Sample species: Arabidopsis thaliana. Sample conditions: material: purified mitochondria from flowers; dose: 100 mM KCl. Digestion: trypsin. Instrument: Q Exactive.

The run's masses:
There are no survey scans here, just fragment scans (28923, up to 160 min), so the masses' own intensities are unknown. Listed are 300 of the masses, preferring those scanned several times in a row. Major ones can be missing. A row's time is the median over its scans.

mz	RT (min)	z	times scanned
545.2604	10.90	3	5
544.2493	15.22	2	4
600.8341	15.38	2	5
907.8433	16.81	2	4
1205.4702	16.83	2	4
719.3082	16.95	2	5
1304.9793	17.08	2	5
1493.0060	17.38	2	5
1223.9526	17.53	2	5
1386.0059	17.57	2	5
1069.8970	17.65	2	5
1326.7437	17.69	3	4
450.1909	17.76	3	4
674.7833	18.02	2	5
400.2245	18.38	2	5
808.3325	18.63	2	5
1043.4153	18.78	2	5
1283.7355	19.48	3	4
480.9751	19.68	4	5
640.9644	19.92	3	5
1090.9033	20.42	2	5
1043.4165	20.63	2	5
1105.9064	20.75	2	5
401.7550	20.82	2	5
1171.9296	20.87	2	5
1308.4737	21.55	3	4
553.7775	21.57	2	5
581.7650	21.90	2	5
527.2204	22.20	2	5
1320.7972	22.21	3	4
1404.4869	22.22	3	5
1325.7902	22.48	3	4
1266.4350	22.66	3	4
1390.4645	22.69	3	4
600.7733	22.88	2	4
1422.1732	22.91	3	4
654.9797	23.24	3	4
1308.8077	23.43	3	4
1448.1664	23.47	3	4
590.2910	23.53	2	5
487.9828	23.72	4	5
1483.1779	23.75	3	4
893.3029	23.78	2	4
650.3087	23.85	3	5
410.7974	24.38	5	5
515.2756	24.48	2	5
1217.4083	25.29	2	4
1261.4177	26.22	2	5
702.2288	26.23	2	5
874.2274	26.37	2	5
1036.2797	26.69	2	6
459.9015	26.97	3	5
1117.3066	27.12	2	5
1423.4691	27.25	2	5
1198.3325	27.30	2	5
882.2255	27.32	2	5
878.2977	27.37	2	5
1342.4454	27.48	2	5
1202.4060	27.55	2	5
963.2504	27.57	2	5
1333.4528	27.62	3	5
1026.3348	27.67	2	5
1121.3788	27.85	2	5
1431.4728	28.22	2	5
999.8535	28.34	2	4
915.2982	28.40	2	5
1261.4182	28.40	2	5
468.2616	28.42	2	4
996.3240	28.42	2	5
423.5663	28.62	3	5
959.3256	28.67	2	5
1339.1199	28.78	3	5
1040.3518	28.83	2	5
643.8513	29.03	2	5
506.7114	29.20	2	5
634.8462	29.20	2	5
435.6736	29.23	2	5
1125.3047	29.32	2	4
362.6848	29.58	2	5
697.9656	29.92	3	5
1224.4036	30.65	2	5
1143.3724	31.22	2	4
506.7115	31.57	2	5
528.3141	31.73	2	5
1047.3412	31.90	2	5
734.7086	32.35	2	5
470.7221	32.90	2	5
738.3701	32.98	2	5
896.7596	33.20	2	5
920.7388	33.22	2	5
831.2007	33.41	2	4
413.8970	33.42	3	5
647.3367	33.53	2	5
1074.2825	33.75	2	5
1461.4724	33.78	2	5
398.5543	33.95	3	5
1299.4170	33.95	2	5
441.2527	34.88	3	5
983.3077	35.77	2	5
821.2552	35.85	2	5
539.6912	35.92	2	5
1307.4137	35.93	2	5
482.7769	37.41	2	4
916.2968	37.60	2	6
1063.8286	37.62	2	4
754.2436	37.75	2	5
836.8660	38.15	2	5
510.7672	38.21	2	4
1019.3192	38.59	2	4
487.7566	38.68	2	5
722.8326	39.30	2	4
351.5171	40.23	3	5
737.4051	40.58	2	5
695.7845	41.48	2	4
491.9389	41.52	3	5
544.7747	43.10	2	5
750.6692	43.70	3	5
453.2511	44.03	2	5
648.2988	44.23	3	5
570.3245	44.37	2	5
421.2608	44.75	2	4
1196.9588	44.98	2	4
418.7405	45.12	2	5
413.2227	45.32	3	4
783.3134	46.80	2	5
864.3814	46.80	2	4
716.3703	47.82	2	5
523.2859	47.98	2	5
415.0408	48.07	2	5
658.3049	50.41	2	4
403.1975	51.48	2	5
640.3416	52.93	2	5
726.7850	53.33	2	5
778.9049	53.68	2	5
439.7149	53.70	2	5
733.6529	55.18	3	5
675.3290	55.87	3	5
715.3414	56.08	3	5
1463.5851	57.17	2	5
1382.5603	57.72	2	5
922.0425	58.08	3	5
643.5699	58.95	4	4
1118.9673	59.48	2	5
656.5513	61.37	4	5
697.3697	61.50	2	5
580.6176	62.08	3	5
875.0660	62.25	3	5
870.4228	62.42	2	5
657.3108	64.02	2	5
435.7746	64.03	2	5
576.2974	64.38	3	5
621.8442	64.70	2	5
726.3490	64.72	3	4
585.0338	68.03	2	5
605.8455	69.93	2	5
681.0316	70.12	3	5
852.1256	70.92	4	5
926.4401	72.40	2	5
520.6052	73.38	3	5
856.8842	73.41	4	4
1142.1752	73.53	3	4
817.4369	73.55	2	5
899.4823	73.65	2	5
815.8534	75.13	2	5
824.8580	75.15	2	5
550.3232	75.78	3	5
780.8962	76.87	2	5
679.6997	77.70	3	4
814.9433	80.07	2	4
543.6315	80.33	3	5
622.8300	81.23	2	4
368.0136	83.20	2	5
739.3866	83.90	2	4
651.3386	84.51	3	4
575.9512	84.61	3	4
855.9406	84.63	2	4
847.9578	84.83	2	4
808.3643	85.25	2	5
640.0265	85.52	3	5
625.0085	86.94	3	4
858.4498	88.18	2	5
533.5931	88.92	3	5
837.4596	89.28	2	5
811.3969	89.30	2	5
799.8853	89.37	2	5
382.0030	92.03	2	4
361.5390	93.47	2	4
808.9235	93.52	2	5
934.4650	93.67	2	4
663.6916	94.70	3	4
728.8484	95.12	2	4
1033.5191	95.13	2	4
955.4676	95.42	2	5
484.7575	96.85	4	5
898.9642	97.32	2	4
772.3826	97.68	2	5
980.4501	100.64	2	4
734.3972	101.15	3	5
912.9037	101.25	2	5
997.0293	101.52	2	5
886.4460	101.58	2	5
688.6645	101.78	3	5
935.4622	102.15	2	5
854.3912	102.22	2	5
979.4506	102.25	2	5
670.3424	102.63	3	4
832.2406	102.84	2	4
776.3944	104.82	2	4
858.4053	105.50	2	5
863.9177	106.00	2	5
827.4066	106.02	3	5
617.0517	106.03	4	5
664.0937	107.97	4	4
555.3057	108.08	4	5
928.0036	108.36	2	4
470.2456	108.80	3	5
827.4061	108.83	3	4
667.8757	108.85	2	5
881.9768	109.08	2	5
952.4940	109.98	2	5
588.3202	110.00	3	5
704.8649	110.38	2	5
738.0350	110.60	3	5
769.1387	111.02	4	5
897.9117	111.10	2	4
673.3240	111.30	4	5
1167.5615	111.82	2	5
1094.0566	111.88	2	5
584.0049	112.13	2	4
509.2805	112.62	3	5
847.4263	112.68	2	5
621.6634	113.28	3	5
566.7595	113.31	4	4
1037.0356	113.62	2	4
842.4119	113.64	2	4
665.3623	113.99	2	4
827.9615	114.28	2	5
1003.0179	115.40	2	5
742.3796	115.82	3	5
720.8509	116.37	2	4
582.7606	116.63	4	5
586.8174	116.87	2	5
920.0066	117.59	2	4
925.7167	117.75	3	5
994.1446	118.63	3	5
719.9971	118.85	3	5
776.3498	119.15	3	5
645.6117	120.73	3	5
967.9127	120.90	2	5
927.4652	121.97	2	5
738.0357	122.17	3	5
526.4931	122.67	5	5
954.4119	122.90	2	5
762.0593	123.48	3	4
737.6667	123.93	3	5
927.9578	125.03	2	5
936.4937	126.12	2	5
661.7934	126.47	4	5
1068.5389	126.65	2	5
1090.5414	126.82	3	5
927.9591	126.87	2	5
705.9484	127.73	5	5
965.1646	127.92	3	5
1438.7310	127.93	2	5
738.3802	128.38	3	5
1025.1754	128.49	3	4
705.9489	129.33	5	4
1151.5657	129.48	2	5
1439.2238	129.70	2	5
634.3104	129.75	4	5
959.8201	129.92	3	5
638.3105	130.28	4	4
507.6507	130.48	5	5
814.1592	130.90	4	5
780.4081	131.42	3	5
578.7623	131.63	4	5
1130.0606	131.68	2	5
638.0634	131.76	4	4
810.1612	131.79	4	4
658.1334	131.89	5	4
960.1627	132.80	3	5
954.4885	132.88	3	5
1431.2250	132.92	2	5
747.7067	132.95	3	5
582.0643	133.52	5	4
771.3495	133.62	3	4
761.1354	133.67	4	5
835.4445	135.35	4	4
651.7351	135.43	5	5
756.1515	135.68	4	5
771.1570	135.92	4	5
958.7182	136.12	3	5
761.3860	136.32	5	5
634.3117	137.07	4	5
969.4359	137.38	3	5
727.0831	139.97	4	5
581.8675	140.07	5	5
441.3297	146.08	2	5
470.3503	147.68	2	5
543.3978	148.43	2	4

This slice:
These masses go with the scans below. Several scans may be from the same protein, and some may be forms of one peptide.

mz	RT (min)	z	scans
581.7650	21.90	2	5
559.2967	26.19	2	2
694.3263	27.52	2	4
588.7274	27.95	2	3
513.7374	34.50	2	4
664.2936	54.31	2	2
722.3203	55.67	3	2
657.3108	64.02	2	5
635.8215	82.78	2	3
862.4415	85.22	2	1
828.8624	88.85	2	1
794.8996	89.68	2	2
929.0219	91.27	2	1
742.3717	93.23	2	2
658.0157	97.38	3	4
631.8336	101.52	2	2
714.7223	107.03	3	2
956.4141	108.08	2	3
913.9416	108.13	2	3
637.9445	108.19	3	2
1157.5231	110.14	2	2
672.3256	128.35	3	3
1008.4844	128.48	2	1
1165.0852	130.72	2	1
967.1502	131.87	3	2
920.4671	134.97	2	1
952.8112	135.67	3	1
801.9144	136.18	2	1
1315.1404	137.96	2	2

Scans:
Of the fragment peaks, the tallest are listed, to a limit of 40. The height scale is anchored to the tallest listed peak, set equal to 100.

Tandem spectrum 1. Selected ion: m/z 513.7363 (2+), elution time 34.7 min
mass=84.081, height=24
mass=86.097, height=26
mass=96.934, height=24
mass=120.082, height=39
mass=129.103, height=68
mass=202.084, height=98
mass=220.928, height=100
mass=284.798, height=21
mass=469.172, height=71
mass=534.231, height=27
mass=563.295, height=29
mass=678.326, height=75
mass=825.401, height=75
Top candidate: SNFDEMRK
Match probability: 90%
Protein: PROP1-like PPR domain-containing protein (At1g19520, A0A654ECT9)
Peaks accounted for:
mz,ion
202.084,b2
825.401,y6
678.326,y5
129.103,y1-H2O
120.082,immonium F
563.295,y4
84.081,immonium K-NH3

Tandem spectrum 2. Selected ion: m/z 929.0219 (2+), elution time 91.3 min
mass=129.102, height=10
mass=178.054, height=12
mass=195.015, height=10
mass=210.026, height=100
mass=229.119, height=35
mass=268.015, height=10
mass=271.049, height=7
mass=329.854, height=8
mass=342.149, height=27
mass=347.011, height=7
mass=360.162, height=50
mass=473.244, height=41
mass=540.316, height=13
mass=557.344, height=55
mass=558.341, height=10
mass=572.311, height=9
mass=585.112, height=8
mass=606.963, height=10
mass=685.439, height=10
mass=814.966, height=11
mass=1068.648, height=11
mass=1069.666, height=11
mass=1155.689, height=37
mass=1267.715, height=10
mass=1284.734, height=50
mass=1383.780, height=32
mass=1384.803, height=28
Top candidate: KASEGVRVLLLVWDDR as its M+1 isotope
Match probability: 15%
Other possibilities: KMSKPEWVNALQRLR as its M+1 isotope, probability 15%
Protein: Phospholipase D alpha 1 (PLDALPHA1, Q38882), if the peptide is right
Peaks accounted for (top candidate):
mz,ion
1284.734,y10
473.244,b5
1267.715,y10-NH3
572.311,b6

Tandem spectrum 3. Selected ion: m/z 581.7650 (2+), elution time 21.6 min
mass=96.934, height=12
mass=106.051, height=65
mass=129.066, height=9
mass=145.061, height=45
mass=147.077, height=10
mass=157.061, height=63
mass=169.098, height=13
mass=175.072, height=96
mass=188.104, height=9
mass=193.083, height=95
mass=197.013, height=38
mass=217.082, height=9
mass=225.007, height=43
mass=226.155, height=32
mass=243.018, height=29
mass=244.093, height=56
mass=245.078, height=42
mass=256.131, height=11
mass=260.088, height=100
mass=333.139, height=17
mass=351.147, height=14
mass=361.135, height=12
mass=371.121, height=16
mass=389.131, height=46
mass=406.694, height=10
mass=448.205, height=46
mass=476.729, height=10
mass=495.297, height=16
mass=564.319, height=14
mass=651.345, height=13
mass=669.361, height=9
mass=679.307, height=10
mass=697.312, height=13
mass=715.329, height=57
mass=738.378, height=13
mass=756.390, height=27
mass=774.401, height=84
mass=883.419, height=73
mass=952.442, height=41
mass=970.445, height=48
Top candidate: SGDEPKTPASSS
Match probability: 99%
Protein: Heat shock factor-binding protein (HSBP, Q8GW48)
Peaks accounted for:
mz,ion
260.088,b3
175.072,y2-H2O
193.083,y2
774.401,y8
883.419,b9
106.051,y1
715.329,b7
970.445,b10
448.205,y5
389.131,b4
145.061,b2
245.078,int DE
952.442,b10-H2O
226.155,int PK
756.390,y8-H2O
333.139,y4-H2O
495.297,int PKTPA
371.121,b4-H2O
697.312,b7-H2O
169.098,int PA
361.135,a4
256.131,int PAS
406.694,b8²⁺
217.082,int DE-CO

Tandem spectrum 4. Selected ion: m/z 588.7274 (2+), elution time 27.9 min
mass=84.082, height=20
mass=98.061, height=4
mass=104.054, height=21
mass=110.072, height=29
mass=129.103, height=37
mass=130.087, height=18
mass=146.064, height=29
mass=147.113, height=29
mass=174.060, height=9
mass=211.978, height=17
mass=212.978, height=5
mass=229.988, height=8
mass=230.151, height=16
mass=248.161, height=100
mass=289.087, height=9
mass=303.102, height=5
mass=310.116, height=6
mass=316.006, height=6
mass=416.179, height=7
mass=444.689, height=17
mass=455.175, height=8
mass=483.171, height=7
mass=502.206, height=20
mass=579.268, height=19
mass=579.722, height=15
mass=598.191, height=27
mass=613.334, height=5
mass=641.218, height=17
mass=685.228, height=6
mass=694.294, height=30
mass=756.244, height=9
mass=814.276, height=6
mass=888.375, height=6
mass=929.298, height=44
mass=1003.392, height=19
Top candidate: [+42.0106]-MDGHDSEDTK
Match probability: 99%
Protein: Heat shock factor-binding protein (HSBP, Q8GW48)
Peaks accounted for:
mz,ion
248.161,y2
929.298,b8
129.103,y1-H2O
694.294,y6
147.113,y1
146.064,a1
110.072,immonium H
598.191,b5
104.054,immonium M
84.082,immonium K-NH3
502.206,y9²⁺
1003.392,y9
579.268,y5
130.087,y1-NH3
444.689,y8²⁺
230.151,y2-H2O
579.722,precursor-H2O²⁺
289.087,b2
174.060,b1
455.175,a4
483.171,b4
416.179,y7²⁺
888.375,y8
310.116,int DGH
814.276,b7
685.228,b6

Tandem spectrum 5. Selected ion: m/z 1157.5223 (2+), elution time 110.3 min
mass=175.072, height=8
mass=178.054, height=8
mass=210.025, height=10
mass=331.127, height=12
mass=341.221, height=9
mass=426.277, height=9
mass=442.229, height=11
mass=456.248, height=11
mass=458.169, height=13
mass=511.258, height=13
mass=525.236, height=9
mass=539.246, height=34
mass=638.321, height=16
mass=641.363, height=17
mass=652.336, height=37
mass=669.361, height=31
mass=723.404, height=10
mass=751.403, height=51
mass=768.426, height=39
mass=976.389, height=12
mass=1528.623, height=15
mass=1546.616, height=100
Top candidate: LLNDGGVVPMNDISSSSSSSSSSS
Match probability: 60%
Protein: Arogenate dehydrogenase 2, chloroplastic (TYRAAT2, Q9LMR3), if the peptide is right
Peaks accounted for:
mz,ion
1546.616,y16
751.403,b8-NH3
768.426,b8
652.336,b7-NH3
669.361,b7
641.363,a7
1528.623,y16-H2O
976.389,y11
456.248,b4
341.221,b3
175.072,y2-H2O

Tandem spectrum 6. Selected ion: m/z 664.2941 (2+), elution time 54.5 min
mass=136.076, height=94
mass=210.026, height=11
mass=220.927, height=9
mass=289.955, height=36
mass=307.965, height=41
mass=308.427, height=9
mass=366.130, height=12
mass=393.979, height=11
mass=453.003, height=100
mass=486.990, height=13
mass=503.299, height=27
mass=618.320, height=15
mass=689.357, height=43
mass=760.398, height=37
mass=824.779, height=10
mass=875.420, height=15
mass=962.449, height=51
Top candidate: SDYSDAAN[+0.9840]SIGAR
Match probability: 98%
Protein: Arogenate dehydrogenase 2, chloroplastic (TYRAAT2, Q9LMR3)
Peaks accounted for:
mz,ion
136.076,immonium Y
962.449,y10
689.357,y7
760.398,y8
503.299,y5
618.320,y6
875.420,y9
366.130,b3

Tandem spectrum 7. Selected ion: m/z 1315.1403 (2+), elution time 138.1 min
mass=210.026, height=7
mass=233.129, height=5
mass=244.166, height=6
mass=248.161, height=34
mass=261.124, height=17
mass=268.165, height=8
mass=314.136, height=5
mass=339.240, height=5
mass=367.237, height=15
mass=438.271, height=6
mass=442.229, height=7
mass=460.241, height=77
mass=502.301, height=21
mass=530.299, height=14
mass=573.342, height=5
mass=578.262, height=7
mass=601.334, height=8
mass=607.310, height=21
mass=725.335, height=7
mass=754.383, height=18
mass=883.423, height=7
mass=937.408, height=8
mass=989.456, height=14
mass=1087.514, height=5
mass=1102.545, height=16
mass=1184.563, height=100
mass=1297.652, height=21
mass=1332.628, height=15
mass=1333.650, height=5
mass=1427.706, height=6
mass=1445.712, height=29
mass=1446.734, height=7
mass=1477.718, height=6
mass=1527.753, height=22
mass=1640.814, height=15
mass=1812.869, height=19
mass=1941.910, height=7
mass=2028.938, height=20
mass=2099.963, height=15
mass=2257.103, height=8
Top candidate: YPIGVASEGDITELPGFEFFPDTK
Match probability: 99%
Protein: Phospholipase D alpha 1 (PLDALPHA1, Q38882)
Peaks accounted for:
mz,ion
1184.563,y10
460.241,y4
248.161,y2
1445.712,b14
1527.753,y13
502.301,a5
1297.652,y11
607.310,y5
2028.938,y18
1812.869,y16
754.383,y6
261.124,b2
1102.545,b11
2099.963,y19
1332.628,b13
367.237,int PIGV
1640.814,y14
989.456,b10
530.299,b5
601.334,b6
268.165,int PIG
725.335,int PGFEFF
883.423,y7
442.229,y4-H2O
1941.910,y17
578.262,int PGFEF
1427.706,b14-H2O
438.271,int PIGVA
233.129,a2
1087.514,y9
314.136,int PDT
573.342,a6

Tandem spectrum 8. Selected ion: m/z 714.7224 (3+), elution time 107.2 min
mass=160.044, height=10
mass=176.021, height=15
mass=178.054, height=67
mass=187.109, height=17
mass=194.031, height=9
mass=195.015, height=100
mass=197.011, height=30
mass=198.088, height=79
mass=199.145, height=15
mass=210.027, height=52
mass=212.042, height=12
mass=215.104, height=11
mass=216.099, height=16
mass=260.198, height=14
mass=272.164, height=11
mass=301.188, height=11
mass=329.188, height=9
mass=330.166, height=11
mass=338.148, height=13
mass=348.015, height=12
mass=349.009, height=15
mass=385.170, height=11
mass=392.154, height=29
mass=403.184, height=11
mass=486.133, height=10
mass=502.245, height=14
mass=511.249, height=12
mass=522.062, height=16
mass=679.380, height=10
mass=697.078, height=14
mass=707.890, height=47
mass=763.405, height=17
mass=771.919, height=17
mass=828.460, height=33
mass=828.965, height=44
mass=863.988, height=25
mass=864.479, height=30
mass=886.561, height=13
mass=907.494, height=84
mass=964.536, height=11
Top candidate: GSALSALQGTNDEIGRQAILK
Match probability: 90%
Protein: Elongation factor Tu, mitochondrial (TUFA, Q9ZT91)
Peaks accounted for:
mz,ion
907.494,y17²⁺
198.088,b3-H2O
707.890,y13²⁺
828.965,y15²⁺ M+1
828.460,y15²⁺
863.988,y16²⁺
771.919,y14²⁺
763.405,y14-NH3²⁺
216.099,b3
260.198,y2
301.188,a4
272.164,int SAL
679.380,y12²⁺
329.188,b4

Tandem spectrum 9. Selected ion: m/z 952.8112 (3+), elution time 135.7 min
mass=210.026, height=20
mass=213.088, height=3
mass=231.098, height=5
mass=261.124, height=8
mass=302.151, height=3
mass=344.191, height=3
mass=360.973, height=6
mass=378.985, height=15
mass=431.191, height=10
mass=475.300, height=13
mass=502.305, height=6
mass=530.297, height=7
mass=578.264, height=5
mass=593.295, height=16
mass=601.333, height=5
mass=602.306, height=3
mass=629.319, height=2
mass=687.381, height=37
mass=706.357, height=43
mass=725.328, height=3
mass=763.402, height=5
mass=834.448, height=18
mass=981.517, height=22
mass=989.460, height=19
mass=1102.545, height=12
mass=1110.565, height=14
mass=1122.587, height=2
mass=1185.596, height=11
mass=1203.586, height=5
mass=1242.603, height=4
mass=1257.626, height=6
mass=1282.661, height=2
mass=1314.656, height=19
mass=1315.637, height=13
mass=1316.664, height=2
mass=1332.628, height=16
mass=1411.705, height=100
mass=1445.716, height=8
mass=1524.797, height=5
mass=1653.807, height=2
Compared with scan 7, the neutral mass is about 227.15 Da heavier. Recurring here: that scan's b2, b5, b6, b10, b11, b13 and b14. Shifted by that mass: scan 7's y2 to 475.300 (y4 here), y4 to 687.381 (y6 here), y5 to 834.448 (y7 here), y6 to 981.517 (y8 here), y7 to 1110.565 (y9 here).
Top candidate: YPIGVASEGDITELPGFEFFPDTKAR
Match probability: 95%
Protein: Phospholipase D alpha 1 (PLDALPHA1, Q38882)
Peaks accounted for:
mz,ion
1411.705,y12
706.357,y12²⁺
687.381,y6
981.517,y8
989.460,b10
1314.656,y11
834.448,y7
1332.628,b13
1110.565,y9
475.300,y4
1102.545,b11
1185.596,b12-H2O
431.191,int PGFE
1445.716,b14
261.124,b2
530.297,b5
1257.626,y10
502.305,a5
1524.797,y13
578.264,int PGFEF
231.098,int TE
1203.586,b12
601.333,b6
344.191,y6²⁺
302.151,int PGF
213.088,int PD
725.328,int PGFEFF
1653.807,y14
629.319,y10²⁺

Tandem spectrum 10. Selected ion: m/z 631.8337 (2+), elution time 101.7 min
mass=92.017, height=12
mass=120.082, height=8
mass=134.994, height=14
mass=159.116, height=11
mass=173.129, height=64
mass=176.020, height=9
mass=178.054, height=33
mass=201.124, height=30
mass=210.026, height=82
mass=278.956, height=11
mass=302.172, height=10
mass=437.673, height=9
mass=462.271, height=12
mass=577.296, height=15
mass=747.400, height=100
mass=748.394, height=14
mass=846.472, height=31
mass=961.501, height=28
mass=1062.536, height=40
Top candidate: SLTDVGLDLSSR
Match probability: 99%
Protein: Uncharacterized protein T1G12.19 (T1G12.19, Q9CA03)
Peaks accounted for:
mz,ion
747.400,y7
173.129,a2
1062.536,y10
846.472,y8
201.124,b2
961.501,y9
577.296,y5
462.271,y4
302.172,b3

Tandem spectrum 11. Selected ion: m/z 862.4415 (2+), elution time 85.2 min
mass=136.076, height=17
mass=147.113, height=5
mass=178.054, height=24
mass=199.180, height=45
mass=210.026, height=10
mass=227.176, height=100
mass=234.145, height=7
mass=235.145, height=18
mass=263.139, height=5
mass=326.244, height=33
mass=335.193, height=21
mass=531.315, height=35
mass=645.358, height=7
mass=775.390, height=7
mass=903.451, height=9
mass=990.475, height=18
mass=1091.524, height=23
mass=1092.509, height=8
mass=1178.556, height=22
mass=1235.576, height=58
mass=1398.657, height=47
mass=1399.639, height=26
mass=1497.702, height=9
Top candidate: LLVYGSTSEENPVTSK
Match probability: 99%
Protein: Pentatricopeptide repeat-containing protein At3g54980, mitochondrial (At3g54980, Q9SV46)
Peaks accounted for:
mz,ion
227.176,b2
1235.576,y12
199.180,a2
531.315,y5
326.244,b3
1091.524,y10
1178.556,y11
335.193,y3
990.475,y9
235.145,int VY-CO
136.076,immonium Y
1497.702,y14
903.451,y8
234.145,y2
645.358,y6
147.113,y1
263.139,int VY

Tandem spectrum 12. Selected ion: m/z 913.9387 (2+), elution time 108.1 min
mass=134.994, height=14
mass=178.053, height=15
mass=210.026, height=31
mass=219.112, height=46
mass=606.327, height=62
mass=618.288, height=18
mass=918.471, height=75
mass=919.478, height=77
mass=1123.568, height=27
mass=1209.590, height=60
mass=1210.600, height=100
Top candidate: FAADNVSGFPTNPSQFK
Match probability: 90%
Protein: Probable acyl-CoA dehydrogenase IBR3 (IBR3, Q8RWZ3)
Peaks accounted for:
mz,ion
919.478,y8 M+1
918.471,y8
606.327,y5
1209.590,y11
219.112,b2
618.288,b6

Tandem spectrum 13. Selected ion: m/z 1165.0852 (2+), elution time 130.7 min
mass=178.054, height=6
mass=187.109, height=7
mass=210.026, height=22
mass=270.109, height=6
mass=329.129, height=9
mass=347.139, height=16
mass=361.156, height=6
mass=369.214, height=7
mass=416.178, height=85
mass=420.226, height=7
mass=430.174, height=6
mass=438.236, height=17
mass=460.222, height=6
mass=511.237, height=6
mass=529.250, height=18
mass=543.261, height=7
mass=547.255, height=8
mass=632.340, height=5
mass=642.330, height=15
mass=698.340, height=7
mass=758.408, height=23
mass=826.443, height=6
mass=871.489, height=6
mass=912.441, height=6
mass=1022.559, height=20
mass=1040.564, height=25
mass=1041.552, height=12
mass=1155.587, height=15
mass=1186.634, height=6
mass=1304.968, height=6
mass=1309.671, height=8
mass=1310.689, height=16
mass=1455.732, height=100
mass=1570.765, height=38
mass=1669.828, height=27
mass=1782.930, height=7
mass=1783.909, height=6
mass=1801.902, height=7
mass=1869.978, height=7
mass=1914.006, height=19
Top candidate: VSC[+57.0215]LSIVDPGDSDIIKTLPGDQ
Match probability: 99%
Protein: Large ribosomal subunit protein eL30x (RPL30C, Q9LSA3)
Peaks accounted for:
mz,ion
1455.732,y14
416.178,y4
1570.765,y15
1669.828,y16
758.408,y7
1914.006,b18
529.250,b5-H2O
347.139,b3
642.330,b6-H2O
329.129,b3-H2O
547.255,b5
187.109,b2
1782.930,y17
369.214,int TLPG
460.222,b4
1186.634,y11
871.489,y8
361.156,int SC[+57.0215]L
270.109,int DPG

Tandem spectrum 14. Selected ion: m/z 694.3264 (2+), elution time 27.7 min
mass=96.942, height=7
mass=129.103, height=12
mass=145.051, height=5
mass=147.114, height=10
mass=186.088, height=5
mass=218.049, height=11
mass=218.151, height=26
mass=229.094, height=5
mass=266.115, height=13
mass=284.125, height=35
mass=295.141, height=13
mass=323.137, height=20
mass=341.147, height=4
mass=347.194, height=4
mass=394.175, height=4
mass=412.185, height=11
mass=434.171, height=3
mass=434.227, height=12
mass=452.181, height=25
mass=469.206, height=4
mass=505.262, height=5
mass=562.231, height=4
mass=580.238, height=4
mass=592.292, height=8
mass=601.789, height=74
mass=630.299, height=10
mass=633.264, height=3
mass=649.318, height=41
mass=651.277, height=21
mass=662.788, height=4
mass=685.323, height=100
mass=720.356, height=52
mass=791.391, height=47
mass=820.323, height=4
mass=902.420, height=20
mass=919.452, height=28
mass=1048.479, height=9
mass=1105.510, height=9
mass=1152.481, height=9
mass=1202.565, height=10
Top candidate: QGPGEQAAGSASEAK
Match probability: 99%
Protein: Uncharacterized protein At2g27730, mitochondrial (At2g27730, Q9ZUX4)
Peaks accounted for:
mz,ion
685.323,precursor-H2O²⁺
601.789,y13²⁺
720.356,y8
791.391,y9
649.318,y7
284.125,int PGE
919.452,y10
218.151,y2
452.181,b5-NH3
651.277,b7-NH3
323.137,b4-NH3
902.420,y10-NH3
266.115,b3-NH3
434.227,y4
129.103,y1-H2O
412.185,int PGEQ
1202.565,y13
630.299,y14²⁺
147.114,y1
1105.510,y12
592.292,y6
505.262,y5
186.088,b2
469.206,b5
347.194,y3
580.238,b6-NH3
341.147,int GPGE

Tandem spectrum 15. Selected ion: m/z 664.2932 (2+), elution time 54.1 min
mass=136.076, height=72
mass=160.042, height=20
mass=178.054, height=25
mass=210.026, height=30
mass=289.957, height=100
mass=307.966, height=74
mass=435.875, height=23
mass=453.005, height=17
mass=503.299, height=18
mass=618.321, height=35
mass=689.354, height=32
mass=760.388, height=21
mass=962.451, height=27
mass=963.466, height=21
Same precursor as scan 6 and at about the same time. Recurring here: scan 6's y5, y6, y7, y8 and y10.
Top candidate: SDYSDAAN[+0.9840]SIGAR
Match probability: 90%
Protein: Arogenate dehydrogenase 2, chloroplastic (TYRAAT2, Q9LMR3)
Peaks accounted for:
mz,ion
136.076,immonium Y
618.321,y6
689.354,y7
962.451,y10
760.388,y8
503.299,y5

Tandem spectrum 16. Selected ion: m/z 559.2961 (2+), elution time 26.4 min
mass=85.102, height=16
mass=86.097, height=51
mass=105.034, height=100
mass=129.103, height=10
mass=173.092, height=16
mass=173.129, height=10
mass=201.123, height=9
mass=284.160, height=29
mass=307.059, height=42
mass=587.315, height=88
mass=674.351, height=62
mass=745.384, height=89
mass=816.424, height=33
Top candidate: LSTAASPASNAK
Match probability: 90%
Protein: DNA topoisomerase (At4g31210, F4JRX3)
Peaks accounted for:
mz,ion
745.384,y8
587.315,y6
674.351,y7
86.097,immonium L/I
816.424,y9
284.160,b3-H2O
173.092,int TA
173.129,a2
129.103,y1-H2O
201.123,b2

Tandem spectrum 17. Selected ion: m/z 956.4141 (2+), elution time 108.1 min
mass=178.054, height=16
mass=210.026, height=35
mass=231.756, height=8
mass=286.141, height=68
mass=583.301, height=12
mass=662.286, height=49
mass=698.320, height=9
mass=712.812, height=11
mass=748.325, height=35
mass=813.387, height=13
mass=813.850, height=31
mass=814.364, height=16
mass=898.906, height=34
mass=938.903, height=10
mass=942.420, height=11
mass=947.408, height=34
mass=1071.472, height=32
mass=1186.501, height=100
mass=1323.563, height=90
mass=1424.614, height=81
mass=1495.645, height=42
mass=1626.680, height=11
Top candidate: DGLMATHDEETENFFR
Match probability: 99%
Protein: Phospholipase D alpha 1 (PLDALPHA1, Q38882) (or a close relative)
Peaks accounted for:
mz,ion
1186.501,y9
1323.563,y10
1424.614,y11
286.141,b3
662.286,y10²⁺
1495.645,y12
748.325,y12²⁺
947.408,precursor-H2O²⁺
898.906,y15²⁺
1071.472,y8
813.850,y13²⁺
813.387,y6
583.301,y4
1626.680,y13
712.812,y11²⁺
942.420,y7

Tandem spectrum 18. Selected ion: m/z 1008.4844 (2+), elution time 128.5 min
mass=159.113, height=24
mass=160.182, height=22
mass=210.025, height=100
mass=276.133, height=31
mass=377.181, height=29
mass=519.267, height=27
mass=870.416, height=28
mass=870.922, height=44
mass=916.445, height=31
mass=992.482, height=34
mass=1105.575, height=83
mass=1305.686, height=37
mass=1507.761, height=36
Top candidate: FQTMSDSIITKIDDMGGR as its M+1 isotope
Match probability: 90%
Protein: Heat shock factor-binding protein (HSBP, Q8GW48)
Peaks accounted for:
mz,ion
1105.575,y10
870.922,y16²⁺ M+1
1305.686,y12
1507.761,y14
992.482,y9
276.133,b2
377.181,b3
870.416,y16²⁺

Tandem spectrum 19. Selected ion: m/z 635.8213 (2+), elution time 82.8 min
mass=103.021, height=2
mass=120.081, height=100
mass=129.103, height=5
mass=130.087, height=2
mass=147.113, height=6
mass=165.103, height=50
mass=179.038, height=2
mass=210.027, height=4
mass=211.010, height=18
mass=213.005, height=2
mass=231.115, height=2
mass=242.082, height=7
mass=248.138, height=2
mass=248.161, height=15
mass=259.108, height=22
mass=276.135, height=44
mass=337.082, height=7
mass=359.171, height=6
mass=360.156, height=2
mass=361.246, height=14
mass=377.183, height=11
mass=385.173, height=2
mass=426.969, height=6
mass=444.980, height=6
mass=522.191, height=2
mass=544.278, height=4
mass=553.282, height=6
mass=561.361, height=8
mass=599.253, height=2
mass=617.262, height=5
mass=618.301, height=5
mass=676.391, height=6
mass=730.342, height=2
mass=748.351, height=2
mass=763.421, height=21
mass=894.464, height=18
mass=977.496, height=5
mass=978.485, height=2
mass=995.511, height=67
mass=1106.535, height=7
Top candidate: FQTMSDSIITK
Match probability: 99%
Protein: Heat shock factor-binding protein (HSBP, Q8GW48)
Peaks accounted for:
mz,ion
120.081,immonium F
995.511,y9
276.135,b2
259.108,b2-NH3
763.421,y7
894.464,y8
248.161,y2
361.246,y3
377.183,b3
561.361,y5
676.391,y6
147.113,y1
553.282,y10-H2O²⁺
359.171,b3-H2O
129.103,y1-H2O
977.496,y9-H2O
978.485,y9-NH3
130.087,y1-NH3
360.156,b3-NH3
248.138,a2

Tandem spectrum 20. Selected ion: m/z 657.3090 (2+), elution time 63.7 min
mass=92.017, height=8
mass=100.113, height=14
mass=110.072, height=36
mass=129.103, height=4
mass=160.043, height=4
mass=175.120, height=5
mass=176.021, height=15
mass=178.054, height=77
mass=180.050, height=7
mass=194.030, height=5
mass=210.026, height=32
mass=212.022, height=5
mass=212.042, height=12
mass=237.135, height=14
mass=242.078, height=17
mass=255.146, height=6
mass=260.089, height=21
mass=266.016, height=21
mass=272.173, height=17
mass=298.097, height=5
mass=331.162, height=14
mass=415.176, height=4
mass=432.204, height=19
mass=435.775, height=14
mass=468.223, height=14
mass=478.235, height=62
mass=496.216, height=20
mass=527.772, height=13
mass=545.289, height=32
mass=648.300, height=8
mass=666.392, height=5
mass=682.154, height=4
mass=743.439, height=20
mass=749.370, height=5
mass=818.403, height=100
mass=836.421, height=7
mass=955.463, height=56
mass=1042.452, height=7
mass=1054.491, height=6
Top candidate: GSDVHC[+57.0215]ILC[+57.0215]PR
Match probability: 99%
Protein: Phospholipase D alpha 1 (PLDALPHA1, Q38882)
Peaks accounted for:
mz,ion
818.403,y6
478.235,y7²⁺
955.463,y7
110.072,immonium H
545.289,y4
260.089,b3
496.216,b5
432.204,y3
272.173,y2
242.078,b3-H2O
237.135,int VH
468.223,a5
527.772,y8²⁺
648.300,precursor-H2O²⁺
1042.452,b9
255.146,y2-NH3
298.097,int HC[+57.0215]
175.120,y1
415.176,y3-NH3

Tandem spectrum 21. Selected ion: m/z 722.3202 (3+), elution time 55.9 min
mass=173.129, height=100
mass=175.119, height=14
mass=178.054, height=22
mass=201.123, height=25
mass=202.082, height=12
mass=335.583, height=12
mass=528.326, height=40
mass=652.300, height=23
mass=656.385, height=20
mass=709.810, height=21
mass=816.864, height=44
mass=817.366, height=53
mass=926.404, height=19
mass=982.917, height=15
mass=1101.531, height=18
Top candidate: SLNSMDVDSDSENDQPQKR
Match probability: 90%
Protein: Uncharacterized protein T1G12.19 (T1G12.19, Q9CA03)
Peaks accounted for:
mz,ion
173.129,a2
817.366,y14²⁺ M+1
816.864,y14²⁺
528.326,y4
201.123,b2
652.300,y11²⁺
709.810,y12²⁺
656.385,y5
1101.531,y9
982.917,y17²⁺
175.119,y1
202.082,int NS

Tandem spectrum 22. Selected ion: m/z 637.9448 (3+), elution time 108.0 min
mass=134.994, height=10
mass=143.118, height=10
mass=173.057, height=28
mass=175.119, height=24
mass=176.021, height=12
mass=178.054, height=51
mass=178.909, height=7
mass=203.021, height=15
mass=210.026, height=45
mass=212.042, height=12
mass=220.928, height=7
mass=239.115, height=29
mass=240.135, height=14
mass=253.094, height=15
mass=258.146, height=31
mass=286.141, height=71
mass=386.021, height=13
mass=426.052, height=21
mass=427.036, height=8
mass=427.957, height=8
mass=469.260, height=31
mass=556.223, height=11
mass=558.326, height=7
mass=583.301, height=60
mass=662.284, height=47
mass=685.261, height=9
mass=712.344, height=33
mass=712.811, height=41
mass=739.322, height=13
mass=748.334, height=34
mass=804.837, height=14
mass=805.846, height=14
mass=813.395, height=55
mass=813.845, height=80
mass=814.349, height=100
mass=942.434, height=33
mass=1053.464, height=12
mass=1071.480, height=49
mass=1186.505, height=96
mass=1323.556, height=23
The same neutral mass as scan 17, at another charge and at about the same time. The peaks in common include scan 17's y7, y8, y9, y10, y10²⁺, y11²⁺, y12²⁺ and y13²⁺.
Top candidate: DGLMATHDEETENFFR
Match probability: 99%
Protein: Phospholipase D alpha 1 (PLDALPHA1, Q38882) (or a close relative)
Peaks accounted for:
mz,ion
814.349,y13²⁺ M+1
1186.505,y9
813.845,y13²⁺
286.141,b3
583.301,y4
813.395,y6
1071.480,y8
662.284,y10²⁺
712.811,y11²⁺
748.334,y12²⁺
942.434,y7
712.344,y5
258.146,a3
469.260,y3
239.115,int TH
173.057,b2
175.119,y1
1323.556,y10
253.094,int HD
804.837,y13-H2O²⁺
739.322,y12-H2O²⁺
1053.464,y8-H2O

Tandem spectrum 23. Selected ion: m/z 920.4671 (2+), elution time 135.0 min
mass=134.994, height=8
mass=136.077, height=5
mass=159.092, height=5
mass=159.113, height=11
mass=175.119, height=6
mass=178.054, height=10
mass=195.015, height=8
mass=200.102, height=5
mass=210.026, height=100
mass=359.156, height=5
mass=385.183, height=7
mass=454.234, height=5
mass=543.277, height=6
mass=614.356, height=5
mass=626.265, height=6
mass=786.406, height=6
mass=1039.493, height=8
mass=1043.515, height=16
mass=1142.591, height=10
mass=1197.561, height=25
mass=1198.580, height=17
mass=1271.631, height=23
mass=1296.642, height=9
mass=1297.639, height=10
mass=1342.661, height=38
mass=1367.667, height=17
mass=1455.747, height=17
Top candidate: AQNALAEVQEYTSFLR
Match probability: 99%
Protein: Arogenate dehydratase 4, chloroplastic (ADT4, O22241) (or a close relative)
Peaks accounted for:
mz,ion
1342.661,y11
1271.631,y10
1455.747,y12
1043.515,y8
1142.591,y9
385.183,b4
175.119,y1
786.406,y6
136.077,immonium Y
200.102,b2

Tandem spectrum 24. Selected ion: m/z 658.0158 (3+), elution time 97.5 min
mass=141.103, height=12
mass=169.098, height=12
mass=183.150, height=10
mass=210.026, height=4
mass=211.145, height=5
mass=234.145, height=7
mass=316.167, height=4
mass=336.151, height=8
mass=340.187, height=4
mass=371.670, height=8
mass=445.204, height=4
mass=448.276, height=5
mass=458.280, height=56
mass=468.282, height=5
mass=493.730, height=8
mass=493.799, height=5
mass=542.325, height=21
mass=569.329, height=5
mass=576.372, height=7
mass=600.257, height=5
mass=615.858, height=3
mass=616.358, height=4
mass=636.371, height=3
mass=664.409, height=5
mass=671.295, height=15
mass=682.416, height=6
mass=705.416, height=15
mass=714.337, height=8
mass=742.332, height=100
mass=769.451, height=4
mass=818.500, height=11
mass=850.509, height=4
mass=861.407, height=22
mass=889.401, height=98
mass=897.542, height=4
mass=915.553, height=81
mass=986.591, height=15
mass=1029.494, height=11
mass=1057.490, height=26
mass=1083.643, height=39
Top candidate: C[+39.9949]RVNSAAFPAPIEKTISK
Match probability: 70%
Peaks accounted for:
mz,ion
742.332,b7
889.401,b8
915.553,y8
458.280,y8²⁺
1083.643,y10
1057.490,b10
861.407,a8
542.325,y10²⁺
705.416,y6
986.591,y9
671.295,b6
141.103,int PA-CO
169.098,int PA
1029.494,a10
818.500,y7
183.150,int PI-CO
714.337,a7
371.670,b7²⁺
336.151,b6²⁺
493.730,b9²⁺
576.372,y5
234.145,y2
682.416,int PIEKTI
600.257,b5
211.145,int PI
448.276,y4
468.282,int PIEK
569.329,int PIEKT
493.799,y9²⁺
445.204,b8²⁺
340.187,int PIE
897.542,y8-H2O
616.358,y11²⁺ M+1
316.167,int AFP
615.858,y11²⁺
636.371,int PAPIEK

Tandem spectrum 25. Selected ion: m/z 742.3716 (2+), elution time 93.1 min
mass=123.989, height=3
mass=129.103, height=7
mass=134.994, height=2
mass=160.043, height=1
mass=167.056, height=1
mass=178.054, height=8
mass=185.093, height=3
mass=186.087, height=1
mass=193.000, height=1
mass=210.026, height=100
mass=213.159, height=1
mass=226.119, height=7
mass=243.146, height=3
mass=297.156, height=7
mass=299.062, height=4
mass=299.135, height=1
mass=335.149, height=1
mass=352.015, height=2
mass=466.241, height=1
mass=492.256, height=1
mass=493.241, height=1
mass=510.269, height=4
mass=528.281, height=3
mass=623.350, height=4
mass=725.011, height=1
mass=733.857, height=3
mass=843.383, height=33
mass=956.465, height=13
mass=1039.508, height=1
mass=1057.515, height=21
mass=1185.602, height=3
Top candidate: [+42.0106]-AANKTLPTYFC[+57.0215]R
Match probability: 99%
Protein: Protein yippee-like At4g27740 (At4g27740, Q2V3E2)
Peaks accounted for:
mz,ion
843.383,y6
1057.515,y8
956.465,y7
510.269,b5-H2O
623.350,b6-H2O
528.281,b5
185.093,b2
733.857,precursor-NH3²⁺
1185.602,y9
1039.508,y8-H2O
299.135,b3
335.149,y2

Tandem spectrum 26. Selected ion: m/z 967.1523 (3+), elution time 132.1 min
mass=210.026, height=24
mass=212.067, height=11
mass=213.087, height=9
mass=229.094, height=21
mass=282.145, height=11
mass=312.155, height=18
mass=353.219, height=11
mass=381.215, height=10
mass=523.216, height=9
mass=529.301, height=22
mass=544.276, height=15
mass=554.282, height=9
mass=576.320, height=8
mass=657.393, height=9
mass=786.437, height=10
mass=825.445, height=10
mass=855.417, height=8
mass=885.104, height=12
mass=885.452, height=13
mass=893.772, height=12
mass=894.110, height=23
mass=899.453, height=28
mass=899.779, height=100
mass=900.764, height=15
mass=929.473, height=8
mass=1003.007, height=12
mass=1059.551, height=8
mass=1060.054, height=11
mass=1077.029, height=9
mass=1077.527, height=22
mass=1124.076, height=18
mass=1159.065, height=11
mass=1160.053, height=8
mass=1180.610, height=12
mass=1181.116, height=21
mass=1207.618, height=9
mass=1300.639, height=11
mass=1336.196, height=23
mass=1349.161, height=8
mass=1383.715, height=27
Top candidate: NNPDVLELFNTMKPNESAVEKPLAASA
Match probability: 90%
Protein: Small ribosomal subunit protein mS81 (rPPR8) (At5g15980, Q8LPF1)
Peaks accounted for:
mz,ion
1383.715,y14
1336.196,y25²⁺
529.301,y6
1181.116,y22²⁺ M+1
229.094,b2
1124.076,y21²⁺
312.155,int PDV
1003.007,y19²⁺
1180.610,y22²⁺
212.067,b2-NH3
1060.054,y20²⁺ M+1
353.219,int PLAA
786.437,y8
554.282,int PDVLE
523.216,b5-NH3
657.393,y7
855.417,b15-H2O²⁺
929.473,y18²⁺
1059.551,y20²⁺

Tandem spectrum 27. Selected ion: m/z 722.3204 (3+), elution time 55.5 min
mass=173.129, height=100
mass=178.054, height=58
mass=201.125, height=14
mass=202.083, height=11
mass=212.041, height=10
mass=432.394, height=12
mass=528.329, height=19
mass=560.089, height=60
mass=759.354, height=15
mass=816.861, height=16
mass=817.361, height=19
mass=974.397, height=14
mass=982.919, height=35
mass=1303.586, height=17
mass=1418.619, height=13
The same precursor as scan 21 and at about the same time. Recurring here: that scan's b2, y4, y14²⁺ and y17²⁺.
Top candidate: SLNSMDVDSDSENDQPQKR
Match probability: 90%
Protein: Uncharacterized protein T1G12.19 (T1G12.19, Q9CA03)
Peaks accounted for:
mz,ion
173.129,a2
982.919,y17²⁺
528.329,y4
817.361,y14²⁺ M+1
1303.586,y11
816.861,y14²⁺
759.354,y13²⁺
201.125,b2
974.397,y17-NH3²⁺
1418.619,y12
202.083,int NS

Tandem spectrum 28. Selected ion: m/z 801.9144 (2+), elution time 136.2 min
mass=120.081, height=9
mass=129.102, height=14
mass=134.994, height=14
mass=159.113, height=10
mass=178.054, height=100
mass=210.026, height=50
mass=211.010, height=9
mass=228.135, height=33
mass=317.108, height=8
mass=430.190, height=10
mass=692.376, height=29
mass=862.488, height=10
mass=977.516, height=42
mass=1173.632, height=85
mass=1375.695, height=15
Top candidate: INSDPVDAVLSVMSR
Match probability: 90%
Protein: Uncharacterized protein T1G12.19 (T1G12.19, Q9CA03)
Peaks accounted for:
mz,ion
1173.632,y11
977.516,y9
228.135,b2
692.376,y6
1375.695,y13
862.488,y8
430.190,b4
317.108,int NSD

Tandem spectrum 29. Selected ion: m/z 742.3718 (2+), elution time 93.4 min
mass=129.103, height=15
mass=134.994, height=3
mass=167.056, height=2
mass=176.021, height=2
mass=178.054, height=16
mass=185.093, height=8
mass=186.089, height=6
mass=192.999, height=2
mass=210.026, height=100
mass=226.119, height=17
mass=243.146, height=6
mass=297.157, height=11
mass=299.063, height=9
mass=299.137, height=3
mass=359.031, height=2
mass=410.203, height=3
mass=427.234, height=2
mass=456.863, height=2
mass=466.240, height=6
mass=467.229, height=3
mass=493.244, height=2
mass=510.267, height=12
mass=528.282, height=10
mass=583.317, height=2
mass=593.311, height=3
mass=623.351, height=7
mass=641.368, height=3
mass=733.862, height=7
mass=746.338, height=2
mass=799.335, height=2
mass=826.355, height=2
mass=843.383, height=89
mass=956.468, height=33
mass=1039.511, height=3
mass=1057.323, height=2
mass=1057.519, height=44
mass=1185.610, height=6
Same precursor as scan 25 and at about the same time. The peaks in common include scan 25's b2, b3, b5, y6, y7, y8 and y9.
Top candidate: [+42.0106]-AANKTLPTYFC[+57.0215]R
Match probability: 99%
Protein: Protein yippee-like At4g27740 (At4g27740, Q2V3E2)
Peaks accounted for:
mz,ion
843.383,y6
1057.519,y8
956.468,y7
510.267,b5-H2O
528.282,b5
185.093,b2
733.862,precursor-NH3²⁺
623.351,b6-H2O
243.146,int NK
1185.610,y9
186.089,int AN
299.137,b3
593.311,y9²⁺
641.368,b6
1039.511,y8-H2O
410.203,b4-NH3
427.234,b4
826.355,y6-NH3
746.338,y5

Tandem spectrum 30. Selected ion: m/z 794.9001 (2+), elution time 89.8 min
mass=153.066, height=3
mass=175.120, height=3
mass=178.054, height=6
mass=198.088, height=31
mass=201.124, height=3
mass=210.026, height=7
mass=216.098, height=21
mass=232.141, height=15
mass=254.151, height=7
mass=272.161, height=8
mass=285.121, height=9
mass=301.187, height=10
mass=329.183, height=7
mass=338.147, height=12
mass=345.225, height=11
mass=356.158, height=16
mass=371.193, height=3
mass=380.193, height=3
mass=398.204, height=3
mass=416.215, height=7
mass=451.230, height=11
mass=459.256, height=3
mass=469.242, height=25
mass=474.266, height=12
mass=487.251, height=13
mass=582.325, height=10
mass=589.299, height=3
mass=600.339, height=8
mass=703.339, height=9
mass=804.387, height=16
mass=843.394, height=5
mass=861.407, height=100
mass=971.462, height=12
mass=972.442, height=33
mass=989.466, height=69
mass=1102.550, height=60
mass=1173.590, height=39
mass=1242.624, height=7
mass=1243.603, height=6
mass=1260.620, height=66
Top candidate: GSALSALQGTNDEIGR
Match probability: 99%
Protein: Elongation factor Tu, mitochondrial (TUFA, Q9ZT91)
Peaks accounted for:
mz,ion
861.407,y8
989.466,y9
1260.620,y12
1102.550,y10
1173.590,y11
972.442,y9-NH3
198.088,b3-H2O
469.242,b6-H2O
216.098,b3
804.387,y7
232.141,y2
487.251,b6
474.266,y4
971.462,y9-H2O
345.225,y3
582.325,b7-H2O
301.187,a4
703.339,y6
600.339,b7
272.161,int SAL
1242.624,y12-H2O
329.183,b4
254.151,int SAL-H2O
416.215,b5
1243.603,y12-NH3
843.394,y8-H2O
459.256,a6
589.299,y5
398.204,b5-H2O
175.120,y1
201.124,int LS

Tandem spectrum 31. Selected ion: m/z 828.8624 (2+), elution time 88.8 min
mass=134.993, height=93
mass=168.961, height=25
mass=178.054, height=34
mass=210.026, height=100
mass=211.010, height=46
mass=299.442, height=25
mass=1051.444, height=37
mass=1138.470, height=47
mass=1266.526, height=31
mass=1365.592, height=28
Top candidate: QYVQSPEVMEMC[+57.0215]R
Match probability: 90%
Protein: PROP1-like PPR domain-containing protein (At1g19520, A0A654ECT9)
Peaks accounted for:
mz,ion
1138.470,y9
1051.444,y8
1266.526,y10
1365.592,y11

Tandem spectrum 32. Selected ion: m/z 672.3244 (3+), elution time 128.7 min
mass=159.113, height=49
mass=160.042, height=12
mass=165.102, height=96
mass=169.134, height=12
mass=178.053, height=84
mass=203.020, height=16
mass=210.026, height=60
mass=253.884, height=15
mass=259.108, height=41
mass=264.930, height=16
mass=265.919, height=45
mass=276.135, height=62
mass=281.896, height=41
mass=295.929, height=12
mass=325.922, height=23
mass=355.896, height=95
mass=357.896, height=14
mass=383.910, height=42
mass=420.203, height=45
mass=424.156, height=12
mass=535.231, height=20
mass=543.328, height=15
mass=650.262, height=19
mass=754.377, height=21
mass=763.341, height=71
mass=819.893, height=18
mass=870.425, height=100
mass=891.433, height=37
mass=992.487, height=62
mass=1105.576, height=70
Against scan 19, this peptide measures about 744.32 Da heavier. Shared peaks include that scan's b2. Moved by the same mass: scan 19's y1 to 891.433 (y8 here), y2 to 992.487 (y9 here), y3 to 1105.576 (y10 here).
Top candidate: FQTMSDSIITKIDDMGGR
Match probability: 99%
Protein: Heat shock factor-binding protein (HSBP, Q8GW48)
Peaks accounted for:
mz,ion
870.425,y16²⁺
763.341,y7
1105.576,y10
276.135,b2
992.487,y9
420.203,y4
259.108,b2-NH3
891.433,y8
754.377,y14²⁺
535.231,y5
650.262,y6
819.893,y15²⁺

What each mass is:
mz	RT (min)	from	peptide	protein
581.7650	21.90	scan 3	SGDEPKTPASSS	HSBP
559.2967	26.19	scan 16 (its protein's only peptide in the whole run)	LSTAASPASNAK	DNA topoisomerase (F4JRX3) (rests on one peptide)
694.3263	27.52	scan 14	QGPGEQAAGSASEAK	At2g27730
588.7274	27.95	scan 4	[+42.0106]-MDGHDSEDTK	HSBP
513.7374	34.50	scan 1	SNFDEMRK	PROP1-like PPR domain-containing protein (A0A654ECT9)
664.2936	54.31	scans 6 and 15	SDYSDAAN[+0.9840]SIGAR	TYRAAT2
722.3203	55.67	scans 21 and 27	SLNSMDVDSDSENDQPQKR	T1G12.19
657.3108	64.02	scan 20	GSDVHC[+57.0215]ILC[+57.0215]PR	PLDALPHA1
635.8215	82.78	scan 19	FQTMSDSIITK	HSBP
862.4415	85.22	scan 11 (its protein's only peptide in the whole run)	LLVYGSTSEENPVTSK	At3g54980 (rests on one peptide)
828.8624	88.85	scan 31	QYVQSPEVMEMC[+57.0215]R	PROP1-like PPR domain-containing protein (A0A654ECT9)
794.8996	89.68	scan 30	GSALSALQGTNDEIGR	TUFA
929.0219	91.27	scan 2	KASEGVRVLLLVWDDR as its M+1 isotope (only a guess)	PLDALPHA1, if the peptide is right
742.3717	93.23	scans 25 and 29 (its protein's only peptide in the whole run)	[+42.0106]-AANKTLPTYFC[+57.0215]R	At4g27740 (rests on one peptide)
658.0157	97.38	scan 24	C[+39.9949]RVNSAAFPAPIEKTISK (uncertain)	-
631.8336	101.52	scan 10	SLTDVGLDLSSR	T1G12.19
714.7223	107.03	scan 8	GSALSALQGTNDEIGRQAILK	TUFA
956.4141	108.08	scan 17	DGLMATHDEETENFFR	PLDALPHA1 (or a close relative)
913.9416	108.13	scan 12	FAADNVSGFPTNPSQFK	IBR3
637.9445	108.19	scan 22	DGLMATHDEETENFFR	PLDALPHA1 (or a close relative)
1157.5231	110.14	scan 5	LLNDGGVVPMNDISSSSSSSSSSS (uncertain)	TYRAAT2, if the peptide is right
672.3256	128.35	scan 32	FQTMSDSIITKIDDMGGR	HSBP
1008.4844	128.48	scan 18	FQTMSDSIITKIDDMGGR as its M+1 isotope	HSBP
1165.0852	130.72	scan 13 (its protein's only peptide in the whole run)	VSC[+57.0215]LSIVDPGDSDIIKTLPGDQ	RPL30C (rests on one peptide)
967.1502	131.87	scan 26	NNPDVLELFNTMKPNESAVEKPLAASA	At5g15980
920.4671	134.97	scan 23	AQNALAEVQEYTSFLR	ADT4 (or a close relative)
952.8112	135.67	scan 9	YPIGVASEGDITELPGFEFFPDTKAR	PLDALPHA1
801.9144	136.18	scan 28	INSDPVDAVLSVMSR	T1G12.19
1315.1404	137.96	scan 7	YPIGVASEGDITELPGFEFFPDTK	PLDALPHA1

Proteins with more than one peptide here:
- Scans 1 and 31: 2 peptides of PROP1-like PPR domain-containing protein (At1g19520, A0A654ECT9). These scans cover residues 188-200 and 546-553 of its 725 residues.
- Scans 3, 4, 18, 19 and 32: 4 peptides of Heat shock factor-binding protein (HSBP, Q8GW48). These scans cover residues 1-10, 31-48 and 75-86 of its 86 residues.
- Scans 7, 9, 17, 20 and 22: 4 peptides of Phospholipase D alpha 1 (PLDALPHA1, Q38882). These scans cover residues 285-311 and 770-795 of its 810 residues. 1 of the peptides could also come from a close relative. Scan 2 may belong here too.
- Scans 8 and 30: 2 peptides of Elongation factor Tu, mitochondrial (TUFA, Q9ZT91). These scans cover residues 228-248 of its 454 residues.
- Scans 10, 21, 27 and 28: 3 peptides of Uncharacterized protein T1G12.19 (T1G12.19, Q9CA03). These scans cover residues 475-486, 744-758 and 898-916 of its 963 residues.